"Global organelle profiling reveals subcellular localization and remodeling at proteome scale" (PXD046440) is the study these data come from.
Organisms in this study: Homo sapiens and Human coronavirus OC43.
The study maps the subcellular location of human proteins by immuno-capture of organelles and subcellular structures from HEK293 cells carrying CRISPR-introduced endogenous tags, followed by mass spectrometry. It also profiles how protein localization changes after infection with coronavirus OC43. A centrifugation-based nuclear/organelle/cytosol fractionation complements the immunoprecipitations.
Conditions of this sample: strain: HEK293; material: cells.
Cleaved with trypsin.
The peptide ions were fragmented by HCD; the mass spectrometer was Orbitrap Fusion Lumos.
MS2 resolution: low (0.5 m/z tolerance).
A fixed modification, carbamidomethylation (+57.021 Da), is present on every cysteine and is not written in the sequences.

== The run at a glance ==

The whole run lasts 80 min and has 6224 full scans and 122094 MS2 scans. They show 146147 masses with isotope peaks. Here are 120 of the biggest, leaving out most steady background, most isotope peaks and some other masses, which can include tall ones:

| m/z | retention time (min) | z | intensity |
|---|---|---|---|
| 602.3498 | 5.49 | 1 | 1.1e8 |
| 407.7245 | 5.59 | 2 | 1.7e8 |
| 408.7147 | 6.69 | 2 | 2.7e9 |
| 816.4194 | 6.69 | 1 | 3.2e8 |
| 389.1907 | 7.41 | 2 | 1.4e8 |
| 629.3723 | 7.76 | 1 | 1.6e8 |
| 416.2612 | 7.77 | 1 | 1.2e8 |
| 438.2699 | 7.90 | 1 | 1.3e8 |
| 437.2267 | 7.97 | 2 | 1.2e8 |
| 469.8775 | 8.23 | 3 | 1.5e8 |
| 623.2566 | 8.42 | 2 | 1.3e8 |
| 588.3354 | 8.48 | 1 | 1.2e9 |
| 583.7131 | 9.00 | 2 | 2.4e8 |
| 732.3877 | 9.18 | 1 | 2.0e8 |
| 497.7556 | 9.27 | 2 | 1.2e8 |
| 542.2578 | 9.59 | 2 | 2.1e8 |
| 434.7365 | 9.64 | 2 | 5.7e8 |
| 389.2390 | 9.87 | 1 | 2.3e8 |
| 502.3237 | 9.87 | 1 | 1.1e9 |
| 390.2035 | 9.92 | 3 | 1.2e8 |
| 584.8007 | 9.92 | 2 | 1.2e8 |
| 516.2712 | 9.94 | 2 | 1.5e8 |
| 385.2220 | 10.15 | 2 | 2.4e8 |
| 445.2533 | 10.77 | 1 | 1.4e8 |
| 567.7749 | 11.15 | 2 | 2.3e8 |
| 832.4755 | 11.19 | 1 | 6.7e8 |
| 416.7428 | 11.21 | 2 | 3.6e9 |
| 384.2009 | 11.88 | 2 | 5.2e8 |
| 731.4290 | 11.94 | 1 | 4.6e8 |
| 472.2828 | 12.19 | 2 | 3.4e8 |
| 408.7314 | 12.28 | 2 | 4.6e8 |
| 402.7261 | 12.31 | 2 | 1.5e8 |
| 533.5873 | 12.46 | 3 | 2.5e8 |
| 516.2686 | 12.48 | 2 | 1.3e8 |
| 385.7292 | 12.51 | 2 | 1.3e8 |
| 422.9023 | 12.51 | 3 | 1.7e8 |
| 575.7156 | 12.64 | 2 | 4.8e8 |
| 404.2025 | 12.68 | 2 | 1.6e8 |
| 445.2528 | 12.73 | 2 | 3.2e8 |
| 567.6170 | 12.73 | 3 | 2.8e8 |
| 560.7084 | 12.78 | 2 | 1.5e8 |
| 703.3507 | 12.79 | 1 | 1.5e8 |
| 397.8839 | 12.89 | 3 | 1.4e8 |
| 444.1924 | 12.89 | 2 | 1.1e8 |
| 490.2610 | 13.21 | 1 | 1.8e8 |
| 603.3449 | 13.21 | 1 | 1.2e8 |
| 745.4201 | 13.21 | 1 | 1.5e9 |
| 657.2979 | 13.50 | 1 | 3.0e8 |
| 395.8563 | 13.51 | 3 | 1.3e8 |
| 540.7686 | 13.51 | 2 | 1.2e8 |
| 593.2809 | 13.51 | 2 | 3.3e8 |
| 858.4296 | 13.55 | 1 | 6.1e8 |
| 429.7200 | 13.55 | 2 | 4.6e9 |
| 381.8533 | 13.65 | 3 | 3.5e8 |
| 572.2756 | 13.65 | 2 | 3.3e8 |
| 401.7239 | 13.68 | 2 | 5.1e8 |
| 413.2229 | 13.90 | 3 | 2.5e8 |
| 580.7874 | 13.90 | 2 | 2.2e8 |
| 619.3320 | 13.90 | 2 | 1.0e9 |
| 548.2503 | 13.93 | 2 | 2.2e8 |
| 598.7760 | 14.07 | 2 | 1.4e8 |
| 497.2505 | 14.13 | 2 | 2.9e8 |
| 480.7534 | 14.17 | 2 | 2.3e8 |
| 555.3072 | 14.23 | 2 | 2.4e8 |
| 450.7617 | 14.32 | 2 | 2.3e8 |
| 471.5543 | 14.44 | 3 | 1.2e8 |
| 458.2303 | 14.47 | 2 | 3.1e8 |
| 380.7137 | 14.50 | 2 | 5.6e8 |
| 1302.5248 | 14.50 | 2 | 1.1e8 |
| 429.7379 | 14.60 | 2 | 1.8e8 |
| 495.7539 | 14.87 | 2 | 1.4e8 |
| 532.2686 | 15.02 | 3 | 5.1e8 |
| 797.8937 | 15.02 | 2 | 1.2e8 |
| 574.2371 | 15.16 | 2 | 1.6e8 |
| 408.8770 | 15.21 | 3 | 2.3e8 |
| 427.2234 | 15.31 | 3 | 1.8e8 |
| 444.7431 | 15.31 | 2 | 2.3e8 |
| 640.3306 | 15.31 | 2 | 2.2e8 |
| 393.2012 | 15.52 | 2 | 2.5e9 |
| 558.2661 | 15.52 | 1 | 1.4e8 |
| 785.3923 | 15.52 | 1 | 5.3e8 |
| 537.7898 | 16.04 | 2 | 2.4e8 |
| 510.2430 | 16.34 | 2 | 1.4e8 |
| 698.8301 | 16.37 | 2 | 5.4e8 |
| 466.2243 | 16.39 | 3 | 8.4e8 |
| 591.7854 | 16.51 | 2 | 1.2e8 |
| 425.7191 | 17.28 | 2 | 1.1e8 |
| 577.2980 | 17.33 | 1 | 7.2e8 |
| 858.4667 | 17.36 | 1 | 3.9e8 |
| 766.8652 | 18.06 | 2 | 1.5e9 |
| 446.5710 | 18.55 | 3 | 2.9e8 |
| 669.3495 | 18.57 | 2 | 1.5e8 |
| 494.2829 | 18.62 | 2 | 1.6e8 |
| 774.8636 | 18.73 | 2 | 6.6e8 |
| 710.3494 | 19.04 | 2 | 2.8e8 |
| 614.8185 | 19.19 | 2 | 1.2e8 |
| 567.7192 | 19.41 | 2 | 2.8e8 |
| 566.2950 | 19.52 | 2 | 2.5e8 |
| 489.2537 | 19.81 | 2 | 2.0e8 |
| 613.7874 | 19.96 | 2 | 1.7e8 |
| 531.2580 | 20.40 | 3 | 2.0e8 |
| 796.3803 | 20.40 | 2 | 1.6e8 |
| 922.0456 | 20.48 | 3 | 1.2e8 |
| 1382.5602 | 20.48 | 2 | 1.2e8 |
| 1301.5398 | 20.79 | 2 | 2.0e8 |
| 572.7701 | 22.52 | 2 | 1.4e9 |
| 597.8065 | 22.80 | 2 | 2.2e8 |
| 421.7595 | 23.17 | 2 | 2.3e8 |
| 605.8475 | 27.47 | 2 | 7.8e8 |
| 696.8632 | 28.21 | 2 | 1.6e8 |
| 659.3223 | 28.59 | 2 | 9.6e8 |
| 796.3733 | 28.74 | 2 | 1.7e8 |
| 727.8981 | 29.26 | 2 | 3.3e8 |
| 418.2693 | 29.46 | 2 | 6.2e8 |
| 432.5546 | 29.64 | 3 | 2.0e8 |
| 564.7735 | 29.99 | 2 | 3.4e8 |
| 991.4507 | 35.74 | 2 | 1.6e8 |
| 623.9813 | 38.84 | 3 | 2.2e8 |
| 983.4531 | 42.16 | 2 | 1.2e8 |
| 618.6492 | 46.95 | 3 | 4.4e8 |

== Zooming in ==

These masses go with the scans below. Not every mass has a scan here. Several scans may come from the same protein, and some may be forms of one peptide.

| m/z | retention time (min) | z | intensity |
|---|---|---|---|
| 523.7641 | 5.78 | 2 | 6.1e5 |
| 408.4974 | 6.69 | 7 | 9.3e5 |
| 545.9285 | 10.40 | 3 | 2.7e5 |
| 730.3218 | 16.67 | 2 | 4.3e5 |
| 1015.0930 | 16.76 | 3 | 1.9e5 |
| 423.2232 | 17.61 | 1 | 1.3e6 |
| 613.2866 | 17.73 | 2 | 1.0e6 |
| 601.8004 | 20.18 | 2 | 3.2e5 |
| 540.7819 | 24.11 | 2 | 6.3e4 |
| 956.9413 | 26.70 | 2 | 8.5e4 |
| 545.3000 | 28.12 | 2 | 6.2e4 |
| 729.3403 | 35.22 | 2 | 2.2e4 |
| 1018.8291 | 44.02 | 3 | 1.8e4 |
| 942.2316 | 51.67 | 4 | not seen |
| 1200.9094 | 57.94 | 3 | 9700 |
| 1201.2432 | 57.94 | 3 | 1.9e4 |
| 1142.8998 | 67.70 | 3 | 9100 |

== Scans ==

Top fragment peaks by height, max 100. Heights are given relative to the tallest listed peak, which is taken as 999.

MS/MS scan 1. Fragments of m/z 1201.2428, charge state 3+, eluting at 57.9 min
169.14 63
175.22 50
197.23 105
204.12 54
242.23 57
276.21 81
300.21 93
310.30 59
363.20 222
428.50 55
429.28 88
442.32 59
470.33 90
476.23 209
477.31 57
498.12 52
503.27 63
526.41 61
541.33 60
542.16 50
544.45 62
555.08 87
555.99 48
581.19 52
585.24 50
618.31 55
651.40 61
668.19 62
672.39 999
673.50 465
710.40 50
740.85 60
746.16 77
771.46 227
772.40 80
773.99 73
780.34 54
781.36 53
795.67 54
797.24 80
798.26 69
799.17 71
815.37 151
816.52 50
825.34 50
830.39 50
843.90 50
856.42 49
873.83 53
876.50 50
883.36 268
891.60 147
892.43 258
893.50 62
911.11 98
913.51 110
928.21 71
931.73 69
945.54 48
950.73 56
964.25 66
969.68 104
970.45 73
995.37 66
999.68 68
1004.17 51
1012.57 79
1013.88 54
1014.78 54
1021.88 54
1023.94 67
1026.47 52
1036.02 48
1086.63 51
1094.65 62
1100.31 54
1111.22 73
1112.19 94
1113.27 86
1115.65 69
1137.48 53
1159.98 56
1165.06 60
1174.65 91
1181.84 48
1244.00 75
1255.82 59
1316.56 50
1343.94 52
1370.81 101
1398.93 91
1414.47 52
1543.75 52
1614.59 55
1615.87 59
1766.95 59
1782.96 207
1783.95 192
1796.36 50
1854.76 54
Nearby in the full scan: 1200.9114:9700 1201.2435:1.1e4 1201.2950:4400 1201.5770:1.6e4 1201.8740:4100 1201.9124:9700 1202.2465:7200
Match: NGQESGLEIGTDTIQFGAPASN(+0.98)GNENEVVPVLSEK
P(correct): 50%
Other candidates: NGQESGLEIGTDTIQFGAPASNGN(+0.98)ENEVVPVLSEK, 30%; NGQESGLEIGTDTIQFGAPASNGNEN(+0.98)EVVPVLSEK, 20%
From: Protein PRRC2C (PRRC2C, Q9Y520)
Peak labels for the leading candidate: 276.21 y_2; 300.21 b_3; 363.20 y_3; 429.28 b_4; 476.23 y_4; 477.31 y_4 13C; 672.39 y_6; 673.50 y_6 13C; 771.46 y_7; 772.40 y_7 13C; 815.37 b_8; 816.52 b_8 13C; 843.90 y_16++; 883.36 y_17-H2O++; 892.43 y_17++; 928.21 y_18++; 999.68 y_9; 1615.87 y_15

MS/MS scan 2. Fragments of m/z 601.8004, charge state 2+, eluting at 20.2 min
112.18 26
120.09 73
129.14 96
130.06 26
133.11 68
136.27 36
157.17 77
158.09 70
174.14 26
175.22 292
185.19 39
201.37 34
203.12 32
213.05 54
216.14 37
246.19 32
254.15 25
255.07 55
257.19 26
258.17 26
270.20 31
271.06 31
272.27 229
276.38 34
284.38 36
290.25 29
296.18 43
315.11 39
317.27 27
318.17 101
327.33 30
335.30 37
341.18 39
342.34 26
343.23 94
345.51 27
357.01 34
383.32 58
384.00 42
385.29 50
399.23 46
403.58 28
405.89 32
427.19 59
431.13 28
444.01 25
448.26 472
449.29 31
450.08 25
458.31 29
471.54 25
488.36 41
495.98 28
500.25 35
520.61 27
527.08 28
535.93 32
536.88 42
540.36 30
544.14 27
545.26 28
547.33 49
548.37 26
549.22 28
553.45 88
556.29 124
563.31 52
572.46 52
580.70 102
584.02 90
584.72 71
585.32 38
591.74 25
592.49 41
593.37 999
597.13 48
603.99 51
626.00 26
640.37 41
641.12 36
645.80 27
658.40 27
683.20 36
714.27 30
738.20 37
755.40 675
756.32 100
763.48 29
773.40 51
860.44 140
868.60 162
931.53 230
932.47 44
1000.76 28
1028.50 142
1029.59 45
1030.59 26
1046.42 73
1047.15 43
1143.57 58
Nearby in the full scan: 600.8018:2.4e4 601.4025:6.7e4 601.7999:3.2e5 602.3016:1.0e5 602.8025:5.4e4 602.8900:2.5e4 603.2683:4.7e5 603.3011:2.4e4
Match: RDAPLSDLCR
P(correct): 99%
Other candidates: none found
From: Terminal nucleotidyltransferase 4B (TENT4B, Q8NDF8)
Peak labels: 129.14 a_1; 157.17 y_1-H2O; 175.22 y_1; 254.15 b_2-H2O; 255.07 b_2-NH3; 272.27 b_2; 318.17 y_2-NH3; 335.30 y_2; 343.23 b_3; 448.26 y_3; 449.29 y_3 13C; 545.26 y_4-H2O; 553.45 b_5; 563.31 y_4; 640.37 b_6; 755.40 b_7; 756.32 b_7 13C; 763.48 y_6; 860.44 y_7; 868.60 b_8; 931.53 y_8; 932.47 y_8 13C; 1028.50 b_9

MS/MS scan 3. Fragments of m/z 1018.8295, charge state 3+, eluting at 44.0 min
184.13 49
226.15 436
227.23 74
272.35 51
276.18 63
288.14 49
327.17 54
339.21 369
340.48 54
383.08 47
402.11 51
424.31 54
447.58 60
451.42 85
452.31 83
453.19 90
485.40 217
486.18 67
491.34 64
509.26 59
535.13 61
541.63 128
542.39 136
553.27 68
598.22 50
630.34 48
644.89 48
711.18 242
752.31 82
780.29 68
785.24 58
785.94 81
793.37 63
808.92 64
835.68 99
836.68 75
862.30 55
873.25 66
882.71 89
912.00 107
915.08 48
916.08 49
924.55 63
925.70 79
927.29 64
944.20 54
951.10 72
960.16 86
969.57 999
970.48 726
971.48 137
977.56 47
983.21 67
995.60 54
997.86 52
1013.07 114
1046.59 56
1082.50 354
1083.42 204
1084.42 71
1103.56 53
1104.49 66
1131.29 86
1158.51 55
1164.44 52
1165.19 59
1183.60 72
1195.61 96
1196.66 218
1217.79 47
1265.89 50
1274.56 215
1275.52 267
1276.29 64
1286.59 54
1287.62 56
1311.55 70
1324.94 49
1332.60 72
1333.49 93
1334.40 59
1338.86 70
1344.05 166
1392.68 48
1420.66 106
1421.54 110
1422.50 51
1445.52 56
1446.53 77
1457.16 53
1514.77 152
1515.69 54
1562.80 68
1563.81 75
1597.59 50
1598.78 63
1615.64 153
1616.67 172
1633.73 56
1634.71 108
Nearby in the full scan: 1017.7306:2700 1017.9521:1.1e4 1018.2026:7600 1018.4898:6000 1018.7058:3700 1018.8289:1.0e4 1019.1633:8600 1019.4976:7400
Match: ASEYITDVHSNDLSTPQILPSNEGVNPR via the M+1 peak
P(correct): 60%
Other candidates: ASEYITDVHSNDLSTPQILPSN(+0.98)EGVNPR, 10%; ASEYITDVHSNDLSTPQ(+0.98)ILPSNEGVNPR, 5%
From: Ubiquitin carboxyl-terminal hydrolase 33 (USP33, Q8TEY7), if the peptide is right
Peak labels for the leading candidate: 226.15 b_4++; 288.14 b_3; 451.42 b_4; 485.40 y_4; 542.39 y_5; 711.18 y_13++; 752.31 a_7 or y_14-H2O++; 780.29 b_7; 969.57 y_9; 970.48 y_9 13C; 1082.50 y_10; 1083.42 y_10 13C; 1103.56 b_10; 1195.61 y_11; 1332.60 b_12; 1420.66 y_13; 1421.54 y_13 13C; 1514.77 b_14-H2O; 1633.73 b_15

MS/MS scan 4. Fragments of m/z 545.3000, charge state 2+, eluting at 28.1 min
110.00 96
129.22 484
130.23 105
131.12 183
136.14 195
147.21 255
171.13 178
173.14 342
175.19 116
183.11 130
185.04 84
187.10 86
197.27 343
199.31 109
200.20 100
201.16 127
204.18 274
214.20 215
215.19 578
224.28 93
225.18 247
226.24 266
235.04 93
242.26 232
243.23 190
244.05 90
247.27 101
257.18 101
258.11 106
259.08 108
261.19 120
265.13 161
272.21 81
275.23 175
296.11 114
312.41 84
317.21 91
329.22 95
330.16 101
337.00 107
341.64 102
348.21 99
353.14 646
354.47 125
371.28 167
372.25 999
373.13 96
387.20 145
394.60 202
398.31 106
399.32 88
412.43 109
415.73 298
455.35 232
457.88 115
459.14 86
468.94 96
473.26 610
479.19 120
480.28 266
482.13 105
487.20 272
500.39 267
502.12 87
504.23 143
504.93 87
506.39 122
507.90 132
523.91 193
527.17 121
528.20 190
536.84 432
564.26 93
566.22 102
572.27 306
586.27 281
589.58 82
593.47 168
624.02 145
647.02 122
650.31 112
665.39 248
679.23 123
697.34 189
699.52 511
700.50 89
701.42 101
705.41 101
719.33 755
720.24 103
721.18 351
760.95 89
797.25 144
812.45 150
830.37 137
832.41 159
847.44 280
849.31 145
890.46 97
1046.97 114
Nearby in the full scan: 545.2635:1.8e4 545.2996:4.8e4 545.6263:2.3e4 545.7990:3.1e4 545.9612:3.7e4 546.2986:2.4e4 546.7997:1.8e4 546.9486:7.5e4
Match: ELQFVTPQK
P(correct): 99%
Other candidates: none found
From: Protein WWC2 (WWC2, Q6AWC2)
Peak labels: 129.22 y_1-H2O; 147.21 y_1; 215.19 a_2; 225.18 b_2-H2O; 257.18 y_2-H2O; 275.23 y_2; 353.14 b_3-H2O; 371.28 b_3; 372.25 y_3; 373.13 y_3 13C; 473.26 y_4; 572.27 y_5; 701.42 b_6-NH3 or y_6-H2O; 719.33 y_6; 720.24 y_6 13C; 847.44 y_7

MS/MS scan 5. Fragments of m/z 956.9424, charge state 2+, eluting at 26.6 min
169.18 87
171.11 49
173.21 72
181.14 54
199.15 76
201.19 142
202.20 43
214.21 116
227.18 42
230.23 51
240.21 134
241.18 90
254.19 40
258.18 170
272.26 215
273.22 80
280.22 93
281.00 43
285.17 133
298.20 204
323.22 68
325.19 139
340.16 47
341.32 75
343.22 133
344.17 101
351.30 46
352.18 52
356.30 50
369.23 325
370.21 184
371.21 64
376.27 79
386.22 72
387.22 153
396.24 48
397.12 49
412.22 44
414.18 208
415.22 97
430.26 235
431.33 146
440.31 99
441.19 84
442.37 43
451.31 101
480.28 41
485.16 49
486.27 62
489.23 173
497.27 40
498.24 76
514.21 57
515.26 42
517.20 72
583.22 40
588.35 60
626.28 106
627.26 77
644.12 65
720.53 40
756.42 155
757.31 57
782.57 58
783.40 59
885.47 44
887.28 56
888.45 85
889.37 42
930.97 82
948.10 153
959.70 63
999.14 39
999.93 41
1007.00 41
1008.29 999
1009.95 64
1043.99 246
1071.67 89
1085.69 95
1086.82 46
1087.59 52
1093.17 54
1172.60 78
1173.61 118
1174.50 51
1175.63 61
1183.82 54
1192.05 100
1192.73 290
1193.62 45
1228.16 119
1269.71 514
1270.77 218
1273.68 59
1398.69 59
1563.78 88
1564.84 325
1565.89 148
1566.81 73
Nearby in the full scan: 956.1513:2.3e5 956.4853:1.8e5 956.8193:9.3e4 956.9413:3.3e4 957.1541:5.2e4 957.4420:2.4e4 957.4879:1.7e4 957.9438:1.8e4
Match: QEEQEPTGEEPAVLGGDK
P(correct): 99%
Other candidates: none found
From: DNA oxidative demethylase ALKBH2 (ALKBH2, Q6NS38)
Peak labels: 230.23 a_2; 240.21 b_2-H2O; 258.18 b_2; 369.23 b_3-H2O; 376.27 y_4; 387.22 b_3; 489.23 y_5; 497.27 b_4-H2O; 498.24 b_4-NH3; 515.26 b_4; 588.35 y_6; 626.28 b_5-H2O; 756.42 y_8; 757.31 y_8 13C; 885.47 y_9; 948.10 precursor-H2O++; 1071.67 y_11; 1172.60 y_12; 1269.71 y_13; 1270.77 y_13 13C; 1398.69 y_14

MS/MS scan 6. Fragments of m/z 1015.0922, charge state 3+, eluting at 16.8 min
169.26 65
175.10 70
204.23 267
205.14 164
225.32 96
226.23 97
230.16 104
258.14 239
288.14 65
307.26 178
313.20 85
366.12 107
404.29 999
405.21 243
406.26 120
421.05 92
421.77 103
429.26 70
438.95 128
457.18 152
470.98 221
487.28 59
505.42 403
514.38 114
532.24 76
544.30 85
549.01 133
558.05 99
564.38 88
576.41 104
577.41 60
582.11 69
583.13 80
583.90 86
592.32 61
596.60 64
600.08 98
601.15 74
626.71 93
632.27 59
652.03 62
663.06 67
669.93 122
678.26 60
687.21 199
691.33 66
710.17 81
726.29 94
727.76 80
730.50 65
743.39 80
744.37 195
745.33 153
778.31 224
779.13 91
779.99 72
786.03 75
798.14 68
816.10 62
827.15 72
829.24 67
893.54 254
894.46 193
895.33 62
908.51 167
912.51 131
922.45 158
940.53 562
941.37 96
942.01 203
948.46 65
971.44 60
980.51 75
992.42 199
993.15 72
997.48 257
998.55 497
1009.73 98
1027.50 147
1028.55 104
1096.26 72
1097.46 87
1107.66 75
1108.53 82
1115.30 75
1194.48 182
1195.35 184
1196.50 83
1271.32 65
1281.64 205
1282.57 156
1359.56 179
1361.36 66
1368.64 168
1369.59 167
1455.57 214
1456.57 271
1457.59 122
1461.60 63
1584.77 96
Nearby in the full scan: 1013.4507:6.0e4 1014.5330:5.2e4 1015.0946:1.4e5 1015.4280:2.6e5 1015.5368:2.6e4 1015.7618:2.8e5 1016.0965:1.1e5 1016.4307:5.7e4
Match: HSSNSSSGPVSSSSATQSSSSDVDSDATPCK
P(correct): 99%
Other candidates: none found
From: a variant or close relative of Terminal nucleotidyltransferase 4B (TENT4B, Q8NDF8)
Peak labels: 225.32 b_2; 307.26 y_2; 404.29 y_3; 405.21 y_3 13C; 470.98 b_10++; 487.28 y_4-H2O; 505.42 y_4; 514.38 b_11++; 558.05 b_12++; 576.41 y_5; 687.21 b_7; 691.33 y_6; 726.29 b_8-H2O; 744.37 b_8; 778.31 y_7; 779.13 y_7 13C; 786.03 b_17-H2O++; 893.54 y_8; 912.51 a_10; 940.53 b_10; 941.37 b_10 13C; 992.42 y_9; 1027.50 b_11; 1028.55 b_11 13C; 1097.46 b_12-NH3; 1107.66 y_10; 1194.48 y_11; 1281.64 y_12; 1282.57 y_12 13C; 1359.56 b_15; 1368.64 y_13; 1369.59 y_13 13C; 1455.57 y_14

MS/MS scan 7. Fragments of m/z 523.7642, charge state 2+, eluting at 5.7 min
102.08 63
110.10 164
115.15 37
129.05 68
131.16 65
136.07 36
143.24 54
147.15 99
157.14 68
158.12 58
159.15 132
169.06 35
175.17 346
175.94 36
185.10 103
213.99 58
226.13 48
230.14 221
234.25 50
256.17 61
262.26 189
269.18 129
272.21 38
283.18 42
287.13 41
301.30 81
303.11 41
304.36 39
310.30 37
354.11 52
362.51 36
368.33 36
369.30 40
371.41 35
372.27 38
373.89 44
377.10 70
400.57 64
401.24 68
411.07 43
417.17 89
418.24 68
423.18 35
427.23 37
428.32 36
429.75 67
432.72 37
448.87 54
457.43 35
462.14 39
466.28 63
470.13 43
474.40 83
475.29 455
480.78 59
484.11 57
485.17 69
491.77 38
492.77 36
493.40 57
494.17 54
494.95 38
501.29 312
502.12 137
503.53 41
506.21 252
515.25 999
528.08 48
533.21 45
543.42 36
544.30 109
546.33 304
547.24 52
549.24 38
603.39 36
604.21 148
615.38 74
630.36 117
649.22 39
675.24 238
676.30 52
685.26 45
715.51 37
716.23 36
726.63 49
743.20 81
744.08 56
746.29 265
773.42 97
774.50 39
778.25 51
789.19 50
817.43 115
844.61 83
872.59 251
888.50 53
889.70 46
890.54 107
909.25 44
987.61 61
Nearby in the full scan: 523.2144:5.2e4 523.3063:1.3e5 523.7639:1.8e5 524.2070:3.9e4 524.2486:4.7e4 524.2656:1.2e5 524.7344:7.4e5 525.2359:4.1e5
Match: RTQDELER
P(correct): 95%
Other candidates: none found
From: Protein WWC2 (WWC2, Q6AWC2) (or a close relative)
Peak labels: 157.14 y_1-H2O; 175.17 y_1; 230.14 a_2; 287.13 y_2-NH3; 368.33 b_3-H2O; 369.30 b_3-NH3; 417.17 y_3; 501.29 b_4; 502.12 b_4 13C; 546.33 y_4; 547.24 y_4 13C; 630.36 b_5; 872.59 b_7; 890.54 y_7

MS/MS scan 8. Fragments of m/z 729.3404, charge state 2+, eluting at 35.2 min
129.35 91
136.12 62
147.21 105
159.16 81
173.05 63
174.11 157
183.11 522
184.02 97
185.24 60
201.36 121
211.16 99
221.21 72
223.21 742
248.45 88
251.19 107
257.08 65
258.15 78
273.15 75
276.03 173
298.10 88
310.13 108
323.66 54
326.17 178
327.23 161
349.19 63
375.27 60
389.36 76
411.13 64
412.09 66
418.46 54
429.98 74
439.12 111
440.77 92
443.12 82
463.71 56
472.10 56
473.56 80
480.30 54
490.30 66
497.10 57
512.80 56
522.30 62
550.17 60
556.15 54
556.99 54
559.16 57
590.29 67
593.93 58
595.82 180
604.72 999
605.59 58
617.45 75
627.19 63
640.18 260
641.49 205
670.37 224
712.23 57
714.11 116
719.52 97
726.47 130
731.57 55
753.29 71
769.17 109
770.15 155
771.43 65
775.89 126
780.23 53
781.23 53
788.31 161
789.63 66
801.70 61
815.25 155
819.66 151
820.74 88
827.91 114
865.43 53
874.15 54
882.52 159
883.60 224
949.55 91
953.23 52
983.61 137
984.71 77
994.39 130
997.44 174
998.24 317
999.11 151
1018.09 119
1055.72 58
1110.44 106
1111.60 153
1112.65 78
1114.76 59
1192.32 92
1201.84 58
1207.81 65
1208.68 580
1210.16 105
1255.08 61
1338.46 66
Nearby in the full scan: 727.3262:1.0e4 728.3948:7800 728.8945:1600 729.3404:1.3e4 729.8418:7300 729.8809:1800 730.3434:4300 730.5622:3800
Match: SYPLDLEGGSEYK
P(correct): 95%
Other candidates: none found
From: tRNA (cytidine(32)/guanosine(34)-2'-O)-methyltransferase (FTSJ1, Q9UET6)
Peak labels: 136.12 imm(Y); 147.21 y_1; 223.21 a_2; 251.19 b_2; 310.13 y_2; 439.12 y_3; 443.12 b_4-H2O; 604.72 y_11++; 640.18 y_6; 769.17 y_7; 865.43 y_8-NH3; 882.52 y_8; 997.44 y_9; 1110.44 y_10

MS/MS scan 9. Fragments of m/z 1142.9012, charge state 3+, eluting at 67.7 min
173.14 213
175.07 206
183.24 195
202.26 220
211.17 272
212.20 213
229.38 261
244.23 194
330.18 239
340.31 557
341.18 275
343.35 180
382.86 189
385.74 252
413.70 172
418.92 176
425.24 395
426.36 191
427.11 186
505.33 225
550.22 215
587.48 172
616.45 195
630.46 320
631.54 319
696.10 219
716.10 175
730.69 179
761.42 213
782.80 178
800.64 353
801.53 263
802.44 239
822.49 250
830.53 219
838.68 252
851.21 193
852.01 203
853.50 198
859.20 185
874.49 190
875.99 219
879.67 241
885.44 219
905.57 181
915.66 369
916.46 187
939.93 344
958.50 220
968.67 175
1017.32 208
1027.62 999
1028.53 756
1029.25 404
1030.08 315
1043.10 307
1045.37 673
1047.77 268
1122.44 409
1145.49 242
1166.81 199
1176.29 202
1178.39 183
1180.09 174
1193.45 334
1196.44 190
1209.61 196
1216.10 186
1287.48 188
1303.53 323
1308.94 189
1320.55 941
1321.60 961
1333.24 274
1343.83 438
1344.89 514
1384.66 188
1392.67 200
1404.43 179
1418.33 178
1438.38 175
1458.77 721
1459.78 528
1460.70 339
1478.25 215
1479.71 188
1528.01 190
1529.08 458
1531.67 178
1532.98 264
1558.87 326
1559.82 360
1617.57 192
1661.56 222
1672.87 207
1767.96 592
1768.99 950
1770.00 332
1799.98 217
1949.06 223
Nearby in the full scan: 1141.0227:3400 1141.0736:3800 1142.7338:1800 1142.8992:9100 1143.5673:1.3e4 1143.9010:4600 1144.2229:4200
Match: KNEENEDSVFQPNQPLVDSIDLDAVSALLAR
P(correct): 90%
Other candidates: none found
From: Protein WWC2 (WWC2, Q6AWC2)
Peak labels: 175.07 y_1; 630.46 y_6; 800.64 y_8; 830.53 b_14++; 859.20 b_7; 915.66 y_9; 1045.37 b_9; 1303.53 b_11-NH3; 1320.55 b_11; 1321.60 b_11 13C; 1343.83 y_13; 1458.77 y_14; 1459.78 y_14 13C; 1478.25 b_27++; 1531.67 b_13; 1767.96 y_17

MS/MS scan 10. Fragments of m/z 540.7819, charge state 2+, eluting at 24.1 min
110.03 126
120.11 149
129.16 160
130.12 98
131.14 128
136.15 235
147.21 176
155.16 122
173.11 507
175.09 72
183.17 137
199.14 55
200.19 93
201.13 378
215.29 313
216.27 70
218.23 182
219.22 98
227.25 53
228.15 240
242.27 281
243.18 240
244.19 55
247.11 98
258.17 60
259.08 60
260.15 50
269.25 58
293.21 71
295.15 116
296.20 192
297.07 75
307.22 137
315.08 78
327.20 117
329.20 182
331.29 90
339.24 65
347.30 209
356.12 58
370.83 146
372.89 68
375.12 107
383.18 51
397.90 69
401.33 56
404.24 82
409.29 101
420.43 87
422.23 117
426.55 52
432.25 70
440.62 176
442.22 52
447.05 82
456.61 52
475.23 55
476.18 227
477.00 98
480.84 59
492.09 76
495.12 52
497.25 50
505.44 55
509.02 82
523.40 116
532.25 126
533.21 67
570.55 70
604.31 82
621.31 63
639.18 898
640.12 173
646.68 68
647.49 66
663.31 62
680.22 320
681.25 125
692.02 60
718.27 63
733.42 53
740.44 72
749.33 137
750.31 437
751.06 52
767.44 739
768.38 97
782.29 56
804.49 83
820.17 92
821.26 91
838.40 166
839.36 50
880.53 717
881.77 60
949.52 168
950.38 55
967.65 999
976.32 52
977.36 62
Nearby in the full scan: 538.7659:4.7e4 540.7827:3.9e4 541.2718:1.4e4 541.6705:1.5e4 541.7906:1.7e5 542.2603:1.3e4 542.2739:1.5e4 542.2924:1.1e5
Match: LSLQYEEAK
P(correct): 99%
Other candidates: none found
From: Protein WWC2 (WWC2, Q6AWC2)
Peak labels: 129.16 y_1-H2O; 136.15 imm(Y); 147.21 y_1; 173.11 a_2; 183.17 b_2-H2O; 200.19 y_2-H2O; 201.13 b_2; 218.23 y_2; 296.20 b_3-H2O; 347.30 y_3; 476.18 y_4; 477.00 y_4 13C; 621.31 y_5-H2O; 639.18 y_5; 640.12 y_5 13C; 767.44 y_6; 768.38 y_6 13C; 880.53 y_7; 949.52 y_8-H2O; 950.38 y_8-H2O 13C; 967.65 y_8

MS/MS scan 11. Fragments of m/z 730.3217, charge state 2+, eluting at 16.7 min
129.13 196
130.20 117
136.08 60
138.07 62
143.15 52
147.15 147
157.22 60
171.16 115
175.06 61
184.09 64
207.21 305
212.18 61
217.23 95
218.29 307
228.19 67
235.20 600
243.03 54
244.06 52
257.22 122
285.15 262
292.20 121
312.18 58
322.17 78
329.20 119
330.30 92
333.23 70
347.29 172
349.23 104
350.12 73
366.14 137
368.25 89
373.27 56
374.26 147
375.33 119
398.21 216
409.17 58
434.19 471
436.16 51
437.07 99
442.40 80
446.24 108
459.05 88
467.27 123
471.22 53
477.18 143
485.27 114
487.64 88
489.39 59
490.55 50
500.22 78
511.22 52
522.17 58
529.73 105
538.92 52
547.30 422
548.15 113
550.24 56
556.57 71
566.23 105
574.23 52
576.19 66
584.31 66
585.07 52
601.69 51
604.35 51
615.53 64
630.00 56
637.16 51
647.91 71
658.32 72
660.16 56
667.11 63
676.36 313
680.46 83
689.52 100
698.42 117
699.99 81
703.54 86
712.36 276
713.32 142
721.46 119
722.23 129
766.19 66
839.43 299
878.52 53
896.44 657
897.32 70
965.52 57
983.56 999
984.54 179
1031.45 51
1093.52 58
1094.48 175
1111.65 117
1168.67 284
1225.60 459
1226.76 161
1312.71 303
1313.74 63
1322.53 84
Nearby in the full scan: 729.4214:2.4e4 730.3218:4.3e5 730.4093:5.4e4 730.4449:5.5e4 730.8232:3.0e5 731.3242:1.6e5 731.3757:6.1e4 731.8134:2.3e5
Match: M(+15.99)SGGQSGYELSEAK
P(correct): 99%
Other candidates: none found
From: Protein WWC2 (WWC2, Q6AWC2)
Peak labels: 129.13 y_1-H2O; 136.08 imm(Y); 147.15 y_1; 207.21 a_2; 217.23 b_2-H2O; 218.29 y_2; 235.20 b_2; 292.20 b_3; 329.20 y_3-H2O; 347.29 y_3; 349.23 b_4; 434.19 y_4; 477.18 b_5; 547.30 y_5; 548.15 y_5 13C; 658.32 y_6-H2O; 676.36 y_6; 721.46 precursor-H2O++; 839.43 y_7; 878.52 y_8-H2O; 896.44 y_8; 897.32 y_8 13C; 965.52 y_9-H2O; 983.56 y_9; 984.54 y_9 13C; 1093.52 y_10-H2O; 1111.65 y_10; 1168.67 y_11; 1225.60 y_12; 1226.76 y_12 13C; 1312.71 y_13; 1313.74 y_13 13C

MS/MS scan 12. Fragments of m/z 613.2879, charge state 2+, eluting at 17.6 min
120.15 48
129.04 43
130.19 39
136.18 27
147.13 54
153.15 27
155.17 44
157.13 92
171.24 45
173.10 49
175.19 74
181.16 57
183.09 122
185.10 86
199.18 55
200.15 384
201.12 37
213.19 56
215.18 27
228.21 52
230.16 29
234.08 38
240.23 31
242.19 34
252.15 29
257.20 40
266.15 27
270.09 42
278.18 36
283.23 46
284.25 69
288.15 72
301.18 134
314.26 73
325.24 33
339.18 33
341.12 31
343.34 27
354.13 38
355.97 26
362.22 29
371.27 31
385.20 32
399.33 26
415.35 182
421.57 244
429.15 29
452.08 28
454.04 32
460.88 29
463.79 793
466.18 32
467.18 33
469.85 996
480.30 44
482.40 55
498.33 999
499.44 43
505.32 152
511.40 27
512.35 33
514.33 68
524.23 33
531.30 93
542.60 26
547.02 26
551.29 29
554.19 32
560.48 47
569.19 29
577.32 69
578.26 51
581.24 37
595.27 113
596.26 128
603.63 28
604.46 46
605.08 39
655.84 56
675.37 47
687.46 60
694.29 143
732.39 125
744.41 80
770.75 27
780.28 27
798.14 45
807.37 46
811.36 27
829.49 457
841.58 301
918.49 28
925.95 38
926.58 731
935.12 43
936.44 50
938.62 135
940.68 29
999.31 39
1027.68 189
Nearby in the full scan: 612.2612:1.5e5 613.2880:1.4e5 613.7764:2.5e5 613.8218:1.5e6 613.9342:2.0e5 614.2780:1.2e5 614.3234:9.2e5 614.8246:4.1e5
Match: DGDPPGPIDNTK
P(correct): 98%
Other candidates: none found
From: Ubiquitin carboxyl-terminal hydrolase 33 (USP33, Q8TEY7)
Peak labels: 147.13 y_1; 155.17 b_2-H2O; 173.10 b_2; 270.09 b_3-H2O; 288.15 b_3; 362.22 y_3; 385.20 b_4; 421.57 y_8++; 469.85 y_9++; 482.40 b_5; 687.46 y_6; 744.41 y_7; 841.58 y_8; 938.62 y_9

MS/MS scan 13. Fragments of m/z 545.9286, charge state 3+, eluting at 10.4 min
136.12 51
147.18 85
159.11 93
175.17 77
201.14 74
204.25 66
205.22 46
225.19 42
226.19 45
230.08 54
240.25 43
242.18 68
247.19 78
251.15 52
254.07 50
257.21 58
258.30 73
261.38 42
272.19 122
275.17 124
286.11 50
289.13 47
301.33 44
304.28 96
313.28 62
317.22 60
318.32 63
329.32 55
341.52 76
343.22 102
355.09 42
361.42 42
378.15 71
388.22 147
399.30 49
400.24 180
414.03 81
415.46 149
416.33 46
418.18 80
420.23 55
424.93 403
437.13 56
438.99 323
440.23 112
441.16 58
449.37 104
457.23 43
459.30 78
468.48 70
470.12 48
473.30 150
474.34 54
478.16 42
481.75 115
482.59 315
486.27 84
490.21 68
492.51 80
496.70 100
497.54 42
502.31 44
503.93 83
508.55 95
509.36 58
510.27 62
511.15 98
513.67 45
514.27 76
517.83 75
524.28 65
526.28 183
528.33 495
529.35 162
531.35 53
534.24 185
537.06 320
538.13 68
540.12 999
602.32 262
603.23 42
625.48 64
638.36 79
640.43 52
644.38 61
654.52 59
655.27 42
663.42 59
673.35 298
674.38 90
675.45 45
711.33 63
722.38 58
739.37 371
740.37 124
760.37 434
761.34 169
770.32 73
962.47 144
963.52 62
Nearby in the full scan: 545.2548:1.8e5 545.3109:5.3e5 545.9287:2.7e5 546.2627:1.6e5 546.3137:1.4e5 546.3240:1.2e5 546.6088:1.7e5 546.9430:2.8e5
Match: REAPGNGGHSAGPSWR
P(correct): 99%
Other candidates: none found
From: DNA oxidative demethylase ALKBH2 (ALKBH2, Q6NS38)
Peak labels: 159.11 imm(W); 175.17 y_1; 286.11 b_2; 343.22 y_2-H2O; 438.99 b_9++; 449.37 y_8++; 473.30 b_10-H2O++; 482.59 b_10++; 511.15 b_5; 528.33 y_4-NH3; 529.35 y_4-NH3 13C; 540.12 precursor-H2O+++; 602.32 y_5; 603.23 y_5 13C; 673.35 y_6; 674.38 y_6 13C; 739.37 b_8; 760.37 y_7; 761.34 y_7 13C

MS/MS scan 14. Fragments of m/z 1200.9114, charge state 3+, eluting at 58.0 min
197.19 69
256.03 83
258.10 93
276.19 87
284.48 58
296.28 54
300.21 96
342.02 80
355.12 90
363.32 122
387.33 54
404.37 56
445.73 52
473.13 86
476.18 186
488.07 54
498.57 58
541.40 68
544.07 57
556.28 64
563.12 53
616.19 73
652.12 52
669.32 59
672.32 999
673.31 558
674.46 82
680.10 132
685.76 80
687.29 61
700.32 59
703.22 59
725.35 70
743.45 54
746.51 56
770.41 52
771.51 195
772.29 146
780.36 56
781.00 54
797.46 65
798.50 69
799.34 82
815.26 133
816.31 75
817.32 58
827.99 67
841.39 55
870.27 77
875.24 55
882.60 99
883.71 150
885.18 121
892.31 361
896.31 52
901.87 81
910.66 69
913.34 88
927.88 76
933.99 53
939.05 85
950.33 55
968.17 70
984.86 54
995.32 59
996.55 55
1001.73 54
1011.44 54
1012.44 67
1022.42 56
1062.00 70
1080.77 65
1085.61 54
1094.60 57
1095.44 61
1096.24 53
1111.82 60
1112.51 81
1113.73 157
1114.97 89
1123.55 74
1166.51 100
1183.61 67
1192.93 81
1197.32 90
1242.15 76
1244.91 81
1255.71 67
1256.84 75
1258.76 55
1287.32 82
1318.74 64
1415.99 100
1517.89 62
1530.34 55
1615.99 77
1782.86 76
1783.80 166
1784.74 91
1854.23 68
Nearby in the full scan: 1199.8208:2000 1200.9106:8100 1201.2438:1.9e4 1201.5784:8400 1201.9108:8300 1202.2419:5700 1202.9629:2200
Match: NGQESGLEIGTDTIQFGAPASNGNENEVVPVLSEK
P(correct): 90%
Other candidates: none found
From: Protein PRRC2C (PRRC2C, Q9Y520)
Peak labels: 258.10 y_2-H2O; 276.19 y_2; 300.21 b_3; 363.32 y_3; 476.18 y_4; 556.28 b_6-NH3; 669.32 b_7-NH3; 672.32 y_6; 673.31 y_6 13C; 771.51 y_7; 797.46 b_8-H2O; 815.26 b_8; 816.31 b_8 13C; 892.31 y_17++; 1094.60 b_22++; 1113.73 y_10; 1183.61 b_12-H2O; 1244.91 b_25++; 1415.99 b_28++; 1782.86 y_17

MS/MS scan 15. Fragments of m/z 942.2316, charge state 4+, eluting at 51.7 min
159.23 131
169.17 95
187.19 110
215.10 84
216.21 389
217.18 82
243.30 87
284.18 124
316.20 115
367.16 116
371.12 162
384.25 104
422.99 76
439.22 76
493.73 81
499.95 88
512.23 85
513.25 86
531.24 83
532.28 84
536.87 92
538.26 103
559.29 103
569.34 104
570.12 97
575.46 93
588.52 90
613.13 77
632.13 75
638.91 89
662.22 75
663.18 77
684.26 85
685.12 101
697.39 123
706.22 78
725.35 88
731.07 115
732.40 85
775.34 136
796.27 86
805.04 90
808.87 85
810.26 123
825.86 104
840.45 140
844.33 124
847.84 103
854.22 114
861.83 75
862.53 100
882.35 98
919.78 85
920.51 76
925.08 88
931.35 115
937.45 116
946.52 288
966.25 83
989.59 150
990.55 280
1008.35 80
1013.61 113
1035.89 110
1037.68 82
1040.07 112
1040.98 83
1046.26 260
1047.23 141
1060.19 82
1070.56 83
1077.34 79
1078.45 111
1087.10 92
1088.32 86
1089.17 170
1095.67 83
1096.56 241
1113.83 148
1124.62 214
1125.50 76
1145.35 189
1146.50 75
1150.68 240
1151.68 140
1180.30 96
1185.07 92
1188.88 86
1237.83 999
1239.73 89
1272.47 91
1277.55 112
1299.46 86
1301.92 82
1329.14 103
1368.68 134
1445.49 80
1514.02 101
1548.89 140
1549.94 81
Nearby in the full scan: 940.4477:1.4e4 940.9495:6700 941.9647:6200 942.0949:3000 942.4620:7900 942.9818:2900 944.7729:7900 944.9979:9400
Match: SQPAFMQSSLSQPSVVLSGTAIHNFPTVQ(+0.98)HQELAK
P(correct): 35%
Other candidates: SQPAFMQSSLSQPSVVLSGTAIHN(+0.98)FPTVQHQELAK, 25%; SQPAFMQSSLSQPSVVLSGTAIHNFPTVQHQELAK via the M+1 peak, 25%
From: Protein PRRC2C (PRRC2C, Q9Y520)
Peak labels for the leading candidate: 216.21 b_2; 367.16 b_4-NH3; 384.25 b_4; 439.22 b_8++; 513.25 b_5-H2O; 531.24 b_5; 588.52 y_5; 662.22 b_6; 725.35 y_6; 946.52 y_17++ or b_9-H2O; 1077.34 b_10; 1237.83 y_23++; 1301.92 y_24++; 1445.49 y_27++

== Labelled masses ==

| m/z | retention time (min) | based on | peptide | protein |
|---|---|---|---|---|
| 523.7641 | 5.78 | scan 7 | RTQDELER | WWC2 (or a close relative) |
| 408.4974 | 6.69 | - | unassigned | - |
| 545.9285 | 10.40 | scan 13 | REAPGNGGHSAGPSWR | ALKBH2 |
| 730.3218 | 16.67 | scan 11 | M(+15.99)SGGQSGYELSEAK | WWC2 |
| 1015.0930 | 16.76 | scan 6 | HSSNSSSGPVSSSSATQSSSSDVDSDATPCK | a variant or close relative of TENT4B |
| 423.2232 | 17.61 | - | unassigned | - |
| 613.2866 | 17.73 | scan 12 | DGDPPGPIDNTK | USP33 |
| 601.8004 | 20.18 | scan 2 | RDAPLSDLCR | TENT4B |
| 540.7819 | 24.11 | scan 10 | LSLQYEEAK | WWC2 |
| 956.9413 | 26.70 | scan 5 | QEEQEPTGEEPAVLGGDK | ALKBH2 |
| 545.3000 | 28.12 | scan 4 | ELQFVTPQK | WWC2 |
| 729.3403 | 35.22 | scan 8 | SYPLDLEGGSEYK | FTSJ1 |
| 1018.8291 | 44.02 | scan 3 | ASEYITDVHSNDLSTPQILPSNEGVNPR via the M+1 peak (uncertain) | USP33, if the peptide is right |
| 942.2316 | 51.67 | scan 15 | SQPAFMQSSLSQPSVVLSGTAIHNFPTVQ(+0.98)HQELAK (modification uncertain) | PRRC2C |
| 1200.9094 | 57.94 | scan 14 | NGQESGLEIGTDTIQFGAPASNGNENEVVPVLSEK | PRRC2C |
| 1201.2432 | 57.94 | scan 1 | NGQESGLEIGTDTIQFGAPASN(+0.98)GNENEVVPVLSEK (site uncertain) | PRRC2C |
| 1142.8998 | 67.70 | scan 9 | KNEENEDSVFQPNQPLVDSIDLDAVSALLAR | WWC2 |

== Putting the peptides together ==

- Scans 1, 14 and 15: 2 peptides of Protein PRRC2C (PRRC2C, Q9Y520). These scans cover residues 2041-2075 and 2469-2503 of its 2896 residues.
- Scans 2 and 6: 2 peptides of Terminal nucleotidyltransferase 4B (TENT4B, Q8NDF8) or of its close relatives.
- Scans 4, 7, 9, 10 and 11: 5 peptides of Protein WWC2 (WWC2, Q6AWC2). These scans cover residues 206-219, 308-316, 357-373 and 833-863 of its 1192 residues. 1 of the peptides could also come from a close relative.
- Scans 5 and 13: 2 peptides of DNA oxidative demethylase ALKBH2 (ALKBH2, Q6NS38). These scans cover residues 17-34 and 43-58 of its 261 residues.